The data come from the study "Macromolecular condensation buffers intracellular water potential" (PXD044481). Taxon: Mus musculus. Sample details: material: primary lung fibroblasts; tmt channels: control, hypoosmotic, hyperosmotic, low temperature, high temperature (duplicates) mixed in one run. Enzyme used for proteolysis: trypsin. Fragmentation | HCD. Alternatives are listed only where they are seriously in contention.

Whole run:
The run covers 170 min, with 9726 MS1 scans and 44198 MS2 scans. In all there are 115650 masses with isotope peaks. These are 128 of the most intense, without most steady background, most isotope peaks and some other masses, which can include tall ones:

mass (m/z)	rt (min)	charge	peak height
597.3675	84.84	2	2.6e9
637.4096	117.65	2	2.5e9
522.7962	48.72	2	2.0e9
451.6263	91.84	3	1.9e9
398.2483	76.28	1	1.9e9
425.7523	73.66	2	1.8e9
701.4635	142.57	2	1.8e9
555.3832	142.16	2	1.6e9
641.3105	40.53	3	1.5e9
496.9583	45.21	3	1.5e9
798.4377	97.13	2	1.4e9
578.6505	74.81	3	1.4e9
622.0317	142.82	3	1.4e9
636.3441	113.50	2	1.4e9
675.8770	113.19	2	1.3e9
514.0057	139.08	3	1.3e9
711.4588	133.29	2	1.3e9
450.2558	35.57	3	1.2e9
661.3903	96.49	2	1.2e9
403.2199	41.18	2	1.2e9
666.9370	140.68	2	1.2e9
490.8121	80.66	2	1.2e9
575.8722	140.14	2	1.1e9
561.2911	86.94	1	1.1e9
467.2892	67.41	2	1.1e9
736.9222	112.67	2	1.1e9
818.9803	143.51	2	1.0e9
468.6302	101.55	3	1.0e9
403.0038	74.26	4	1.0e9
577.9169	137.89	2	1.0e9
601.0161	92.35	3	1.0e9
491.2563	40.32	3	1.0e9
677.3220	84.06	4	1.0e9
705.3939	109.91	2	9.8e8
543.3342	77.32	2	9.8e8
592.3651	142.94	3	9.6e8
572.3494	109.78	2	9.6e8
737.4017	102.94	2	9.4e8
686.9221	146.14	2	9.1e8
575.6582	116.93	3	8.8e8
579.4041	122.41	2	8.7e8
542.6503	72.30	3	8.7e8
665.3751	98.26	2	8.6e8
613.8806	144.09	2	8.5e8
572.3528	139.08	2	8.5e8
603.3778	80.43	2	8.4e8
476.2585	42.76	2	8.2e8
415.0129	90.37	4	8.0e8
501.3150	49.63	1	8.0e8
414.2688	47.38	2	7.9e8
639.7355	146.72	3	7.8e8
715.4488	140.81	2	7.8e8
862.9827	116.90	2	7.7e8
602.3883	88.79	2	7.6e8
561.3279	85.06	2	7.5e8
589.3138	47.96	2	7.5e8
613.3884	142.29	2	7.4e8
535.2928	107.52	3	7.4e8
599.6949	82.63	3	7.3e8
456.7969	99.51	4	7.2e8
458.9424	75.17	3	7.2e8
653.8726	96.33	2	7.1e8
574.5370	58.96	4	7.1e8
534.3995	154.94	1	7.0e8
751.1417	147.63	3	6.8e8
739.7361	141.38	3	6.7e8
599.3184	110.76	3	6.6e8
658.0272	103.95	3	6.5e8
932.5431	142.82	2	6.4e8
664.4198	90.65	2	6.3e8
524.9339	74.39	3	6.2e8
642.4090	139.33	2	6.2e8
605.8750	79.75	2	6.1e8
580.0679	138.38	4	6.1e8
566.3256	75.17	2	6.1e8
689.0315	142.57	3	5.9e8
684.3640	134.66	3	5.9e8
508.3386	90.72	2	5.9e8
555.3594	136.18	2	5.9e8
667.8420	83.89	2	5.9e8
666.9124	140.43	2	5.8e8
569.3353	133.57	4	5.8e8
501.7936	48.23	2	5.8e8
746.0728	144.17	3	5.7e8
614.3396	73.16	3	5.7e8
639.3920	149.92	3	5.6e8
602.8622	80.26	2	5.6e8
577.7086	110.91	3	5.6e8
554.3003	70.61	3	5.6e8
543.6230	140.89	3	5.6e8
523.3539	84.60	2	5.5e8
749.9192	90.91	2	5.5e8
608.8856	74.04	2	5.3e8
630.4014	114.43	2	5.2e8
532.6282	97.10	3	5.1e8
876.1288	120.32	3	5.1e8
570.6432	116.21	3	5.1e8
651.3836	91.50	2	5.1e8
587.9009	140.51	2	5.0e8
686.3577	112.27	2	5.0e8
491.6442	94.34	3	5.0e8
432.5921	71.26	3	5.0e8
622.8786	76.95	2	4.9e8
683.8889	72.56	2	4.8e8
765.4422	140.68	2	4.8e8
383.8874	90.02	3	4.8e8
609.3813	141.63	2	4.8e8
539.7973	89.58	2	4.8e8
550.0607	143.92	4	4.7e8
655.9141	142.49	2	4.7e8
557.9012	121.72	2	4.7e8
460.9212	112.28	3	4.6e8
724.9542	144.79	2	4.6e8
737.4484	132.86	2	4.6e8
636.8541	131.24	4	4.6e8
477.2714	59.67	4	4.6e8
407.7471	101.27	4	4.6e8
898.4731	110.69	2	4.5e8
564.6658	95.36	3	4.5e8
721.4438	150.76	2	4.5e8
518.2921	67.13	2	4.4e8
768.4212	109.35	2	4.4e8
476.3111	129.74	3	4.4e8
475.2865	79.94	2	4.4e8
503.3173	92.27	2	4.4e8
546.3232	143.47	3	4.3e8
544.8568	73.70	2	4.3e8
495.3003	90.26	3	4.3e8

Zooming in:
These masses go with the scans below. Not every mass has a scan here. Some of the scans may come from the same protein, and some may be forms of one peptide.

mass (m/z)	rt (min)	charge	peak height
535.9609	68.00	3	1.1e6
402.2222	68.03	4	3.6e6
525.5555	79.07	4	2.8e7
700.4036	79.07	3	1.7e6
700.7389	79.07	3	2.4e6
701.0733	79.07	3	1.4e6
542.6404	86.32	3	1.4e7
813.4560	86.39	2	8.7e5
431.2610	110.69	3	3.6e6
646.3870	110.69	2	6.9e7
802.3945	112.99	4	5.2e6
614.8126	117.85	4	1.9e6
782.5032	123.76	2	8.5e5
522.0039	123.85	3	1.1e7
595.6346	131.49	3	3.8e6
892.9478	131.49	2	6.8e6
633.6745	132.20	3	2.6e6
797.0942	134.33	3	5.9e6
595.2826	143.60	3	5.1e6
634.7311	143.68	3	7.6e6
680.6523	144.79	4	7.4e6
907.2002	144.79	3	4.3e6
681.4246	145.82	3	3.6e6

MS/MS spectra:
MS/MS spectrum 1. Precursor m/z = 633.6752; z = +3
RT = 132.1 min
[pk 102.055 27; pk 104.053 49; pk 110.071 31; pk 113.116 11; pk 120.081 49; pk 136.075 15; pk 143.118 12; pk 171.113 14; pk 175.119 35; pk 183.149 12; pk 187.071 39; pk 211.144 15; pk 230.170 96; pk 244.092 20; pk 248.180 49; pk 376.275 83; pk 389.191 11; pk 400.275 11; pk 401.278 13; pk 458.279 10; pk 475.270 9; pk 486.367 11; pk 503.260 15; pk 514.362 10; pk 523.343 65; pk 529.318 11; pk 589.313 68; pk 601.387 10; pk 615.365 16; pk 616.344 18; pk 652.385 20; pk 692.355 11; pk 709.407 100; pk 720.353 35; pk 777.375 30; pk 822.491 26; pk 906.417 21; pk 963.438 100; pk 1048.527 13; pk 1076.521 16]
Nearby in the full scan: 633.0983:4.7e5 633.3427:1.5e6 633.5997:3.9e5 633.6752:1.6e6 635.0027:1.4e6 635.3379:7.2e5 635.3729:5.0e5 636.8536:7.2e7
Matches: {"(+229.16)-SGTNMGEGLLGEFK(+229.16) at M+1": "high"}
Protein: Diacylglycerol kinase epsilon (Dgke, Q9R1C6)
Matched peaks:
mz,ion
376.28,y1
523.34,y2
652.39,y3
709.41,y4
822.49,y5
475.27,b3
589.31,b4
720.35,b5
777.38,b6
906.42,b7
963.44,b8
1076.52,b9
692.36,a5
1048.53,a9
143.12,int. GL-28
171.11,int. GL
187.07,int. GE
244.09,int. GEG
102.06,imm. E
104.05,imm. M
120.08,imm. F
230.17,cleaved tag

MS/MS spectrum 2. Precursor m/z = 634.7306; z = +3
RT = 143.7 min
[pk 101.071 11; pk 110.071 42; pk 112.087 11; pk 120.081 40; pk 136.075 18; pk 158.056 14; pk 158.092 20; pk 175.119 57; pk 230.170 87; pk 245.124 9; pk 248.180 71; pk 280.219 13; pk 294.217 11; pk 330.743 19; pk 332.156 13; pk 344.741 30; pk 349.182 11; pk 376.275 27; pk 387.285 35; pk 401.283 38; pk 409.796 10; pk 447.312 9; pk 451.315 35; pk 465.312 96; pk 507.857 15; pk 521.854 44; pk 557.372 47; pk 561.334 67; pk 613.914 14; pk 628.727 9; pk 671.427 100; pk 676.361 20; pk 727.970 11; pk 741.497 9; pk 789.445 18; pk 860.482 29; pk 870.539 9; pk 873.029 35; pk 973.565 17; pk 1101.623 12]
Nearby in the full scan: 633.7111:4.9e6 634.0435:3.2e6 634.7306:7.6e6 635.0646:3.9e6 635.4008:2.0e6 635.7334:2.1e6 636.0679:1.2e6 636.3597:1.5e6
Matches: {"(+229.16)-K(+229.16)TLQLALDLVSSR": "high"}
Protein: Coatomer subunit beta (Copb1, Q9JIF7)
Matched peaks:
mz,ion
175.12,y1
349.18,y3
561.33,y5
676.36,y6
789.45,y7
860.48,y8
973.57,y9
1101.62,y10
294.22,b1(2+)
344.74,b2(2+)
401.28,b3(2+)
465.31,b4(2+)
521.85,b5(2+)
557.37,b6(2+)
613.91,b7(2+)
671.43,b8(2+)
727.97,b9(2+)
158.09,y1-17
245.12,y2-17
332.16,y3-17
628.73,precursor-18(3+)
101.07,imm. Q
112.09,imm. R-17
230.17,cleaved tag

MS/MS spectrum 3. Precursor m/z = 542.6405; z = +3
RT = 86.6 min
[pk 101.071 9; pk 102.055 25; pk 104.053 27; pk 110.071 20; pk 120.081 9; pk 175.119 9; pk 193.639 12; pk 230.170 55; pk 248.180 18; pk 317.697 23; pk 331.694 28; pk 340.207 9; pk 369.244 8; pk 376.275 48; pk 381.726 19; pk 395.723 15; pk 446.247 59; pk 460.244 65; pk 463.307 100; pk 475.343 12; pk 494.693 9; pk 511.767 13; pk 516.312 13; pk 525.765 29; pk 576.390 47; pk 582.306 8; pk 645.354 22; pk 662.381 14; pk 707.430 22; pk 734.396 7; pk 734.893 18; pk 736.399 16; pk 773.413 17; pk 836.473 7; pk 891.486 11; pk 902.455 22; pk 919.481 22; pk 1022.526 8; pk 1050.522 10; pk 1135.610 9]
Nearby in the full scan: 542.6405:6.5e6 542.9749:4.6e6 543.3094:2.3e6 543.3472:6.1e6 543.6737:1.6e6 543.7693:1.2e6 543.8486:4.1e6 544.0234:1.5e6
Matches: {"(+229.16)-RFEQEMLSK(+229.16)": "high"}
Protein: STE20-like serine/threonine-protein kinase (Slk, O54988)
Matched peaks:
mz,ion
376.28,y1
463.31,y2
576.39,y3
707.43,y4
836.47,y5
193.64,b1(2+)
662.38,b3
331.69,b3(2+)
395.72,b4(2+)
919.48,b5
460.24,b5(2+)
1050.52,b6
525.77,b6(2+)
582.31,b7(2+)
516.31,b2-17
645.35,b3-17
773.41,b4-17
902.46,b5-17
891.49,a5
1022.53,a6
101.07,imm. Q
102.06,imm. E
104.05,imm. M
120.08,imm. F
230.17,cleaved tag

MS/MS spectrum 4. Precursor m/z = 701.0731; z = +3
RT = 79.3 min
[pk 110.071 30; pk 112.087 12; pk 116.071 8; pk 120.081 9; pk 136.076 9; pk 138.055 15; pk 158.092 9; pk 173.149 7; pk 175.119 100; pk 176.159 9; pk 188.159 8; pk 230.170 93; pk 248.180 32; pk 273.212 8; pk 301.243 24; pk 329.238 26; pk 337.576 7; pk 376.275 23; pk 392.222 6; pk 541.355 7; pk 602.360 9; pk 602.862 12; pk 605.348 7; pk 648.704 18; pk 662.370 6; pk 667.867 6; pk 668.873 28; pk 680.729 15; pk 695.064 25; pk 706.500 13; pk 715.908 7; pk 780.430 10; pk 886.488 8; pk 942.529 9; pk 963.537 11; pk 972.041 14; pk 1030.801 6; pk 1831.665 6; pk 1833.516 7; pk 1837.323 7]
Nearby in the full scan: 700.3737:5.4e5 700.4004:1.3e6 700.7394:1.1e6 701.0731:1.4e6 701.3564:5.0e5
Matches: {"(+229.16)-VFEGSPK(+229.16)PEEPLRR at M+2": "fairly high"}
Protein: Neutral cholesterol ester hydrolase 1 (Nceh1, Q8BLF1)
Matched peaks:
mz,ion
175.12,y1
541.36,y4
329.24,b1
605.35,b3
662.37,b4
602.36,b7(2+)
158.09,y1-17
301.24,a1
112.09,imm. R-17
120.08,imm. F
230.17,cleaved tag
602.86,b7(2+) 13C

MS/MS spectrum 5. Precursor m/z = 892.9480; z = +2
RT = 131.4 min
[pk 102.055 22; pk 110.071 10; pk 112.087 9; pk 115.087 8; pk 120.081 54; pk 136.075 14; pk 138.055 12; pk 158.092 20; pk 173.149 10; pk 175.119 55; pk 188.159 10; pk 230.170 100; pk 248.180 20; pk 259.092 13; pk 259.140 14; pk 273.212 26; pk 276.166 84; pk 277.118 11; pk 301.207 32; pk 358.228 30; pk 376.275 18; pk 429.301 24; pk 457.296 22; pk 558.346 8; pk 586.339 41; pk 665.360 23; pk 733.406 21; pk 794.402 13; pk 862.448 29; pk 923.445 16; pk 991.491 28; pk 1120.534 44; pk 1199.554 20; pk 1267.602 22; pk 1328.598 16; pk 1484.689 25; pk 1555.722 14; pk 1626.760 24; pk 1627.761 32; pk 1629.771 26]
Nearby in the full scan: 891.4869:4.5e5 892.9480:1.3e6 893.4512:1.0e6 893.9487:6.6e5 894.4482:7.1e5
Matches: {"(+229.16)-AGVEFEEEFLETR": "high"}
Protein: Glutathione S-transferase A4 (Gsta4, P24472)
Matched peaks:
mz,ion
175.12,y1
276.17,y2
665.36,y5
794.40,y6
923.45,y7
1199.55,y9
1328.60,y10
1484.69,y12
301.21,b1
358.23,b2
457.30,b3
586.34,b4
733.41,b5
862.45,b6
991.49,b7
1120.53,b8
1267.60,b9
158.09,y1-17
259.14,y2-17
273.21,a1
429.30,a3
558.35,a4
259.09,int. EE
277.12,int. EF
102.06,imm. E
112.09,imm. R-17
120.08,imm. F
230.17,cleaved tag

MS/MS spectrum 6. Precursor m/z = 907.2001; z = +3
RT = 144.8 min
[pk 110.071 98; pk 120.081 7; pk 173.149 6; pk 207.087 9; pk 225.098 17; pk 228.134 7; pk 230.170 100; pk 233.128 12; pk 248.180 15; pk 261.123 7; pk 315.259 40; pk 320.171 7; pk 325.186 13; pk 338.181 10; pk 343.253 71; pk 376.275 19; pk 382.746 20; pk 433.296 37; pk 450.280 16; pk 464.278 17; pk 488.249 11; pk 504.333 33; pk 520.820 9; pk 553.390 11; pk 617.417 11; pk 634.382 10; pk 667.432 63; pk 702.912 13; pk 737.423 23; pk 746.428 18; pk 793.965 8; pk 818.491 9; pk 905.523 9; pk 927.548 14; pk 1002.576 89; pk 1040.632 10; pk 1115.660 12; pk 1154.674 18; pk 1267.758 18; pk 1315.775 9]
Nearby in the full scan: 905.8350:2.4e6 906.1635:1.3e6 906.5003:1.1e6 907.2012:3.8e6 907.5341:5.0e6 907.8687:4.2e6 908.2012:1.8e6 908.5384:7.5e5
Matches: {"(+229.16)-IPLNPYLNLHSLLPSSNLAGK(+229.16)": "high"}
Protein: Ribonucleoprotein PTB-binding 1 (Raver1, Q9CW46)
Matched peaks:
mz,ion
376.28,y1
433.30,y2
504.33,y3
617.42,y4
818.49,y6
905.52,y7
1002.58,y8
1115.66,y9
1315.78,y11
343.25,b1
553.39,b3
667.43,b4
927.55,b6
1040.63,b7
1154.67,b8
1267.76,b9
702.91,b10(2+)
746.43,b11(2+)
737.42,b11-18(2+)
793.97,b12-18(2+)
315.26,a1
207.09,int. HS-18
225.10,int. HS
228.13,int. LN
233.13,int. PY-28
261.12,int. PY
320.17,int. LHS-18
325.19,int. PLN
338.18,int. LHS
488.25,int. LNPY
110.07,imm. H
230.17,cleaved tag

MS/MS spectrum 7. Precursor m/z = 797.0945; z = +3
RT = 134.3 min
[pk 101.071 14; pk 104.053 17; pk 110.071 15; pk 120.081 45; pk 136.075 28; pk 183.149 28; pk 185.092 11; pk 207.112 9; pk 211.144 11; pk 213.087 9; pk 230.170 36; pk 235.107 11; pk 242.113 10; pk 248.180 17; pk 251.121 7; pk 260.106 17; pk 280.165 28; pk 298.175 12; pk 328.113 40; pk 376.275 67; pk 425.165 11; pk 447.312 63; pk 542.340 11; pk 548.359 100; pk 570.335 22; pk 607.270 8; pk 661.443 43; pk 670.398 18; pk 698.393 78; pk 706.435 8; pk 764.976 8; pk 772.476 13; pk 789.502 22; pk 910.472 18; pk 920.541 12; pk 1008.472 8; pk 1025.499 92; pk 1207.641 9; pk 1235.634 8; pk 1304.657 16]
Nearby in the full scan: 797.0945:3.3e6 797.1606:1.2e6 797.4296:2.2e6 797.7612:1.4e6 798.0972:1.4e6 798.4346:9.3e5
Matches: {"RNVTVQPDDPISFMQLTAK(+229.16)": "high"}
Protein: Coatomer subunit beta (Copb1, Q9JIF7)
Matched peaks:
mz,ion
376.28,y1
447.31,y2
548.36,y3
661.44,y4
789.50,y5
920.54,y6
570.34,b5
698.39,b6
910.47,b8
1025.50,b9
1235.63,b11
772.48,y5-17
1008.47,b9-17
1304.66,b12-18
542.34,a5
670.40,a6
1207.64,a11
183.15,int. PI-28
185.09,int. PD-28
207.11,int. SF-28
211.14,int. PI
213.09,int. PD
235.11,int. SF
260.11,int. MQ
280.17,int. PIS-18
298.18,int. PIS
328.11,int. PDD
425.17,int. PDDP
101.07,imm. Q
104.05,imm. M
120.08,imm. F
230.17,cleaved tag

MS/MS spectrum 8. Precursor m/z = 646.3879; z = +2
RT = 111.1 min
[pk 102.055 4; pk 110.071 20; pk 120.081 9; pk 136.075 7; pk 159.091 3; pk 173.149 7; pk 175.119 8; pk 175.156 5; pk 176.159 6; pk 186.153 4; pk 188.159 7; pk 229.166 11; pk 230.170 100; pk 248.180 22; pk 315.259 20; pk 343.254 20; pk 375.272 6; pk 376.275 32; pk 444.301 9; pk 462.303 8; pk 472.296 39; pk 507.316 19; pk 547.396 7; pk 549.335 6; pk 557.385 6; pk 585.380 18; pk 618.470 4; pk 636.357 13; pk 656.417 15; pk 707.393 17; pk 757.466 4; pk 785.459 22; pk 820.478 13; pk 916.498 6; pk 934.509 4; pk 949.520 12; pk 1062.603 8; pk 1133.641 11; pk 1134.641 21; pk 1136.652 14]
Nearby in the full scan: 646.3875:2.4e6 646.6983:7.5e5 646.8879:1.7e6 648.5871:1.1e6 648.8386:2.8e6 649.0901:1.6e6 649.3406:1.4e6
Matches: {"(+229.16)-LELAEMK(+229.16)": "high"}
Protein: c-Myc-binding protein (Mycbp, Q9EQS3)
Matched peaks:
mz,ion
376.28,y1
507.32,y2
636.36,y3
707.39,y4
820.48,y5
949.52,y6
343.25,b1
472.30,b2
585.38,b3
656.42,b4
785.46,b5
916.50,b6
315.26,a1
444.30,a2
557.39,a3
757.47,a5
102.06,imm. E
230.17,cleaved tag

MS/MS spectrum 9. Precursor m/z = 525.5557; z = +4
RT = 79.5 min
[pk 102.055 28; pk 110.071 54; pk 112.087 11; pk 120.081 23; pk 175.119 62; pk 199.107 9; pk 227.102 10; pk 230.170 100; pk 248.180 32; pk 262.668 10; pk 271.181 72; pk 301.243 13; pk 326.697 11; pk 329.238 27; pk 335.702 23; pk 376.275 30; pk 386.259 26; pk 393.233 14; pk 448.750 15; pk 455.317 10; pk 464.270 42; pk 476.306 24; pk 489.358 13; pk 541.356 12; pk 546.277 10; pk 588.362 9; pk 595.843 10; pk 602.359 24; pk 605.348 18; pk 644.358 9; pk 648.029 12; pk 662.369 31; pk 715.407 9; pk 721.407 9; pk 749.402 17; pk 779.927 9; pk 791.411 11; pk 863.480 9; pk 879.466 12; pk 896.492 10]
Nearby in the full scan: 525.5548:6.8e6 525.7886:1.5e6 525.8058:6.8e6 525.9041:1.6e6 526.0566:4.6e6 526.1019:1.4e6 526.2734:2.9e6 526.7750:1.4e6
Matches: {"(+229.16)-VFEGSPK(+229.16)PEEPLRR": "high"}
Protein: Neutral cholesterol ester hydrolase 1 (Nceh1, Q8BLF1)
Matched peaks:
mz,ion
175.12,y1
541.36,y4
271.18,y4(2+)
335.70,y5(2+)
896.49,y7
448.75,y7(2+)
329.24,b1
476.31,b2
605.35,b3
662.37,b4
749.40,b5
602.36,b7(2+)
715.41,b9(2+)
779.93,b10(2+)
262.67,y4-17(2+)
326.70,y5-18(2+)
879.47,y7-17
644.36,b4-18
301.24,a1
721.41,a5
199.11,int. PE-28
227.10,int. PE
455.32,int. PK(+229.16)
102.06,imm. E
112.09,imm. R-17
120.08,imm. F
230.17,cleaved tag

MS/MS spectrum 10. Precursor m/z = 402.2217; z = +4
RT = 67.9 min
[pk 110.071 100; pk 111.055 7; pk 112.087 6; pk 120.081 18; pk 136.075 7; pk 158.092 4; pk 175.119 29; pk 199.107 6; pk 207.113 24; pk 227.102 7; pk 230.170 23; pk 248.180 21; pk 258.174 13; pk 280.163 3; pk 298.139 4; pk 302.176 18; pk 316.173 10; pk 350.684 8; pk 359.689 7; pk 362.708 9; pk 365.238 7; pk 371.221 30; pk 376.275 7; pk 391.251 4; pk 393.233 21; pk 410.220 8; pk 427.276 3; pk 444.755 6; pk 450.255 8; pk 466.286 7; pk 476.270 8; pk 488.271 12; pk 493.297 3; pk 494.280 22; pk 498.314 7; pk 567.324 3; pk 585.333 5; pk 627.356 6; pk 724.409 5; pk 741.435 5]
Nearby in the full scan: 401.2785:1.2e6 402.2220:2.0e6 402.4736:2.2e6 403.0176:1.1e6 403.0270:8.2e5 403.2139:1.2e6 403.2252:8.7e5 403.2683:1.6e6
Matches: {"(+229.16)-YTHSFPEALRR": "high"}
Protein: NAD kinase 2, mitochondrial (Nadk2, Q8C5H8)
Matched peaks:
mz,ion
175.12,y1
258.17,y4(2+)
741.44,y6
371.22,y6(2+)
444.76,y7(2+)
488.27,y8(2+)
393.23,b1
494.28,b2
316.17,b3(2+)
359.69,b4(2+)
158.09,y1-17
427.28,y3-17
498.31,y4-17
627.36,y5-17
724.41,y6-17
362.71,y6-17(2+)
476.27,b2-18
350.68,b4-18(2+)
365.24,a1
466.29,a2
199.11,int. PE-28
227.10,int. PE
298.14,int. PEA
567.32,int. PEALR
110.07,imm. H
112.09,imm. R-17
120.08,imm. F
136.08,imm. Y
230.17,cleaved tag

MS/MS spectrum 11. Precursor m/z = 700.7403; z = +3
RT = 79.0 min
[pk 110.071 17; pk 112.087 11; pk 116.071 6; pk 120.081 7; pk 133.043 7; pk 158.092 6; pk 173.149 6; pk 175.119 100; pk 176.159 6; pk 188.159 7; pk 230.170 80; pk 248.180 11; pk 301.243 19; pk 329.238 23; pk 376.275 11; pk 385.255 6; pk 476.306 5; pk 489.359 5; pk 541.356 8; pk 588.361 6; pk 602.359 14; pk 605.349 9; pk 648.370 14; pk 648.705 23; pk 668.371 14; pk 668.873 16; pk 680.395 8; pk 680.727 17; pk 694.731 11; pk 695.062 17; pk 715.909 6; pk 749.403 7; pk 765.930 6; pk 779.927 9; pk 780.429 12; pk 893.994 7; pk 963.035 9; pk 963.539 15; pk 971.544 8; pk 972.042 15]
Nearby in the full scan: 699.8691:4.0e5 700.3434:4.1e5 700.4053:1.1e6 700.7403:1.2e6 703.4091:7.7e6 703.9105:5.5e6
Matches: {"(+229.16)-VFEGSPK(+229.16)PEEPLRR at M+1": "high"}
Protein: Neutral cholesterol ester hydrolase 1 (Nceh1, Q8BLF1)
Matched peaks:
mz,ion
175.12,y1
541.36,y4
329.24,b1
476.31,b2
605.35,b3
749.40,b5
602.36,b7(2+)
779.93,b10(2+)
158.09,y1-17
301.24,a1
694.73,precursor-17(3+)
112.09,imm. R-17
120.08,imm. F
230.17,cleaved tag
695.06,precursor-17(3+) 13C
780.43,b10(2+) 13C

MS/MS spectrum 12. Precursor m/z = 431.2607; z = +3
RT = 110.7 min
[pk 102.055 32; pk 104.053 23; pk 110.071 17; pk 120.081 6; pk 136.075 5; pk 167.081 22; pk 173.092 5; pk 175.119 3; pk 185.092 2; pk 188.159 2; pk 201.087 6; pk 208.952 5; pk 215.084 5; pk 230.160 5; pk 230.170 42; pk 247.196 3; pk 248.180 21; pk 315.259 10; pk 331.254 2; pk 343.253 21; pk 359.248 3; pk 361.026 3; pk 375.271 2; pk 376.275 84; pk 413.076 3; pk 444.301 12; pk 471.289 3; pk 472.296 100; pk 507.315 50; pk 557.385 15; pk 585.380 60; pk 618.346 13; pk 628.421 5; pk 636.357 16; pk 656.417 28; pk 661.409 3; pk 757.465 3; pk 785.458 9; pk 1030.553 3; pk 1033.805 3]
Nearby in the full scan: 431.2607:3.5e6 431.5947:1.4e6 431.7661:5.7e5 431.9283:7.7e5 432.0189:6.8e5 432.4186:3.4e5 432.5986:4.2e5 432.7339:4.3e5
The same neutral mass as scan 8, at another charge and at about the same time. Recurring here: scan 8's b1, b2, b3, b4, b5, y1, y2 and y3.
Matches: {"(+229.16)-LELAEMK(+229.16)": "high"}
Protein: c-Myc-binding protein (Mycbp, Q9EQS3)
Matched peaks:
mz,ion
376.28,y1
507.32,y2
636.36,y3
343.25,b1
472.30,b2
585.38,b3
656.42,b4
785.46,b5
359.25,y1-17
618.35,y3-18
315.26,a1
444.30,a2
557.39,a3
628.42,a4
757.47,a5
173.09,int. AE-28
201.09,int. AE
102.06,imm. E
104.05,imm. M
230.17,cleaved tag

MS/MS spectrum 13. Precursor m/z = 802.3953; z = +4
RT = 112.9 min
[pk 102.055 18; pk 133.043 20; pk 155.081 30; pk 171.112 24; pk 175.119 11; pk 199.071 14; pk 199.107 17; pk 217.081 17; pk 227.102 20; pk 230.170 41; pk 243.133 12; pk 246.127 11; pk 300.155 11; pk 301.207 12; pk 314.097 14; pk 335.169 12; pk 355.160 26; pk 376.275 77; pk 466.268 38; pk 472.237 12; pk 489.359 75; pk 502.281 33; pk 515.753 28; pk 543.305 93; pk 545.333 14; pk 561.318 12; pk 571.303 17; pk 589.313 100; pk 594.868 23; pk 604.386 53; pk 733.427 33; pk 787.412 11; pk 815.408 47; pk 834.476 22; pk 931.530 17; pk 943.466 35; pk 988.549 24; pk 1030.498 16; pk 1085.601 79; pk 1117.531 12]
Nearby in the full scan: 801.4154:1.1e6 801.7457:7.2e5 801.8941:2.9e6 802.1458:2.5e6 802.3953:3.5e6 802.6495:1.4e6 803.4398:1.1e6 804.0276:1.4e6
Matches: {"(+229.16)-ASNSPEQSSC(+57.02)LEGLDSEVPGPTEDLK(+229.16) at M+2": "high"}
Protein: Leucine-rich repeat flightless-interacting protein 1 (Lrrfip1, Q3UZ39)
Matched peaks:
mz,ion
376.28,y1
489.36,y2
604.39,y3
733.43,y4
834.48,y5
931.53,y6
466.27,y6(2+)
988.55,y7
1085.60,y8
543.31,y8(2+)
301.21,b1
502.28,b3
589.31,b4
815.41,b6
943.47,b7
1030.50,b8
1117.53,b9
571.30,b4-18
561.32,a4
787.41,a6
155.08,int. PG
171.11,int. GL
199.07,int. SE-18
199.11,int. PT
217.08,int. SE
227.10,int. PE
243.13,int. LE
300.16,int. LEG
355.16,int. PEQ
102.06,imm. E
133.04,imm. C(cam)
230.17,cleaved tag

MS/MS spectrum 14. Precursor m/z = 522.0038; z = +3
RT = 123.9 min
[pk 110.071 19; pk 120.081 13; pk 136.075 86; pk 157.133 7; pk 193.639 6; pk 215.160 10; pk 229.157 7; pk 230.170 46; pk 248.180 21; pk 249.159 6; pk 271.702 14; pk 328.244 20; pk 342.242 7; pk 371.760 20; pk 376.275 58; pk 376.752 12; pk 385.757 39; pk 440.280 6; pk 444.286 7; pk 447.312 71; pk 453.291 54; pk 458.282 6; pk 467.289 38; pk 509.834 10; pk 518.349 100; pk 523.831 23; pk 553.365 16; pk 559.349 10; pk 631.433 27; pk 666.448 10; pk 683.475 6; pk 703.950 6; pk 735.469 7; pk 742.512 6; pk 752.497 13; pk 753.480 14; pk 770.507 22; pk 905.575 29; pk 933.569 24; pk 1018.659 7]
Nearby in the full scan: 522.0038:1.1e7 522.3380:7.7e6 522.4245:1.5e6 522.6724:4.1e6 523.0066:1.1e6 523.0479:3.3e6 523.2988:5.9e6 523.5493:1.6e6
Matches: {"(+229.16)-RAILSYLAAK(+229.16)": "high"}
Protein: Glutathione S-transferase A4 (Gsta4, P24472)
Matched peaks:
mz,ion
376.28,y1
447.31,y2
518.35,y3
631.43,y4
193.64,b1(2+)
229.16,b2(2+)
683.48,b4
342.24,b4(2+)
770.51,b5
385.76,b5(2+)
933.57,b6
467.29,b6(2+)
523.83,b7(2+)
559.35,b8(2+)
440.28,b2-17
553.37,b3-17
666.45,b4-17
752.50,b5-18
753.48,b5-17
376.75,b5-18(2+)
458.28,b6-18(2+)
742.51,a5
905.58,a6
136.08,imm. Y
230.17,cleaved tag

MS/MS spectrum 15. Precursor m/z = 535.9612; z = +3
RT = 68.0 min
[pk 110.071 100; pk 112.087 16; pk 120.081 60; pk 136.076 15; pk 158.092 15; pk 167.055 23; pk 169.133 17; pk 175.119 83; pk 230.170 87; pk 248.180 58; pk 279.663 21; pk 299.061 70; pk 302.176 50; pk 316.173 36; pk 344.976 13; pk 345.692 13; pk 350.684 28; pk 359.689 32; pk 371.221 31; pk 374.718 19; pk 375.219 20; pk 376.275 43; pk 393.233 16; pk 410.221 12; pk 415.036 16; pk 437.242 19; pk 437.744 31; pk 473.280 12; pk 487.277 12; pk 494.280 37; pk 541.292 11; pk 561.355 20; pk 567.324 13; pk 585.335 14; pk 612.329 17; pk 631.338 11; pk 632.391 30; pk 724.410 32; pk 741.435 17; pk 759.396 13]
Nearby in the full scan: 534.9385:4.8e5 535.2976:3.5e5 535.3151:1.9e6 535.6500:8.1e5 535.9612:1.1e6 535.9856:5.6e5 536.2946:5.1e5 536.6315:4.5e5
Same neutral mass as scan 10, at another charge and at about the same time. Shared peaks include scan 10's b1, b2, b3(2+), b4(2+), y1, y6 and y6(2+).
Matches: {"(+229.16)-YTHSFPEALRR": "high"}
Protein: NAD kinase 2, mitochondrial (Nadk2, Q8C5H8)
Matched peaks:
mz,ion
175.12,y1
741.44,y6
371.22,y6(2+)
393.23,b1
494.28,b2
631.34,b3
316.17,b3(2+)
359.69,b4(2+)
158.09,y1-17
724.41,y6-17
350.68,b4-18(2+)
567.32,int. PEALR
110.07,imm. H
112.09,imm. R-17
120.08,imm. F
136.08,imm. Y
230.17,cleaved tag

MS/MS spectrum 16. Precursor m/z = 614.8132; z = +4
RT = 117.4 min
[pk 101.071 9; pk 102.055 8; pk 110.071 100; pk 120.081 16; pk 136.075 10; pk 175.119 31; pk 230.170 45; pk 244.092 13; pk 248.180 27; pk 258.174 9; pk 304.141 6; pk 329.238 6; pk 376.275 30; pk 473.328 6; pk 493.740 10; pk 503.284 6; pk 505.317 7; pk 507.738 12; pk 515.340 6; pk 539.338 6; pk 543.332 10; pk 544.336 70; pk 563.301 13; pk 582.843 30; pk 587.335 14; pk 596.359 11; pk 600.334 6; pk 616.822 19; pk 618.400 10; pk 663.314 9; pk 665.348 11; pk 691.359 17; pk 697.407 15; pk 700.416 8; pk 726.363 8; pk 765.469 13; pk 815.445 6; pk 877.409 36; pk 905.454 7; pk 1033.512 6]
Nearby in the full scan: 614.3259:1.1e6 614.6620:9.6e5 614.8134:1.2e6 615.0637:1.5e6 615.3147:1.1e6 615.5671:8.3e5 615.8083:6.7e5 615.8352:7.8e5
Matches: {"(+229.16)-C(+57.02)LC(+57.02)VDHLPPGFSDVDALRR": "fairly high"}
Protein: Ribonucleoprotein PTB-binding 1 (Raver1, Q9CW46)
Matched peaks:
mz,ion
175.12,y1
515.34,y4
258.17,y4(2+)
616.82,y11(2+)
665.35,y12(2+)
503.28,b2
663.31,b3
877.41,b5
507.74,b6(2+)
110.07,imm. H
120.08,imm. F
230.17,cleaved tag

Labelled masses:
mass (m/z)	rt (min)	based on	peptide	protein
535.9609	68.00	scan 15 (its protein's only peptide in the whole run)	(+229.16)-YTHSFPEALRR	Nadk2 (rests on one peptide)
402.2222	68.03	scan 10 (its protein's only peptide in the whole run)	(+229.16)-YTHSFPEALRR	Nadk2 (rests on one peptide)
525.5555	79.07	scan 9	(+229.16)-VFEGSPK(+229.16)PEEPLRR	Nceh1
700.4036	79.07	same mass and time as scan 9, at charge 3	(+229.16)-VFEGSPK(+229.16)PEEPLRR	Nceh1
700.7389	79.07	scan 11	(+229.16)-VFEGSPK(+229.16)PEEPLRR at M+1	Nceh1
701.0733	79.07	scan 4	(+229.16)-VFEGSPK(+229.16)PEEPLRR at M+2	Nceh1
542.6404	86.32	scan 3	(+229.16)-RFEQEMLSK(+229.16)	Slk
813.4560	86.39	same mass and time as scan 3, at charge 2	(+229.16)-RFEQEMLSK(+229.16)	Slk
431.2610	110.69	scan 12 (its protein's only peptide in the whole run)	(+229.16)-LELAEMK(+229.16)	Mycbp (rests on one peptide)
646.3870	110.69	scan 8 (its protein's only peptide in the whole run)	(+229.16)-LELAEMK(+229.16)	Mycbp (rests on one peptide)
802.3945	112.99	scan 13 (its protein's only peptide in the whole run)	(+229.16)-ASNSPEQSSC(+57.02)LEGLDSEVPGPTEDLK(+229.16) at M+2	Lrrfip1 (rests on one peptide)
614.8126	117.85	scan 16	(+229.16)-C(+57.02)LC(+57.02)VDHLPPGFSDVDALRR	Raver1
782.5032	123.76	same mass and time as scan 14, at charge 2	(+229.16)-RAILSYLAAK(+229.16)	Gsta4
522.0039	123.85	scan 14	(+229.16)-RAILSYLAAK(+229.16)	Gsta4
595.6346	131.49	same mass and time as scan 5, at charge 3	(+229.16)-AGVEFEEEFLETR	Gsta4
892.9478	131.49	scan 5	(+229.16)-AGVEFEEEFLETR	Gsta4
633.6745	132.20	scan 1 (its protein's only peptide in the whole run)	(+229.16)-SGTNMGEGLLGEFK(+229.16) at M+1	Dgke (rests on one peptide)
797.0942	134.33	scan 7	RNVTVQPDDPISFMQLTAK(+229.16)	Copb1
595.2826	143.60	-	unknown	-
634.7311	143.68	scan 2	(+229.16)-K(+229.16)TLQLALDLVSSR	Copb1
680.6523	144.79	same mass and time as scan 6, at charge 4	(+229.16)-IPLNPYLNLHSLLPSSNLAGK(+229.16)	Raver1
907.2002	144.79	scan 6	(+229.16)-IPLNPYLNLHSLLPSSNLAGK(+229.16)	Raver1
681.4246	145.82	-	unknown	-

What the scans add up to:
- Scans 2 and 7: 2 peptides of Coatomer subunit beta (Copb1, Q9JIF7). These scans cover residues 339-351 and 661-679 of its 953 residues.
- Scans 5 and 14: 2 peptides of Glutathione S-transferase A4 (Gsta4, P24472). These scans cover residues 26-38 and 69-78 of its 222 residues.
- Scans 6 and 16: 2 peptides of Ribonucleoprotein PTB-binding 1 (Raver1, Q9CW46). These scans cover residues 222-240 and 510-530 of its 748 residues.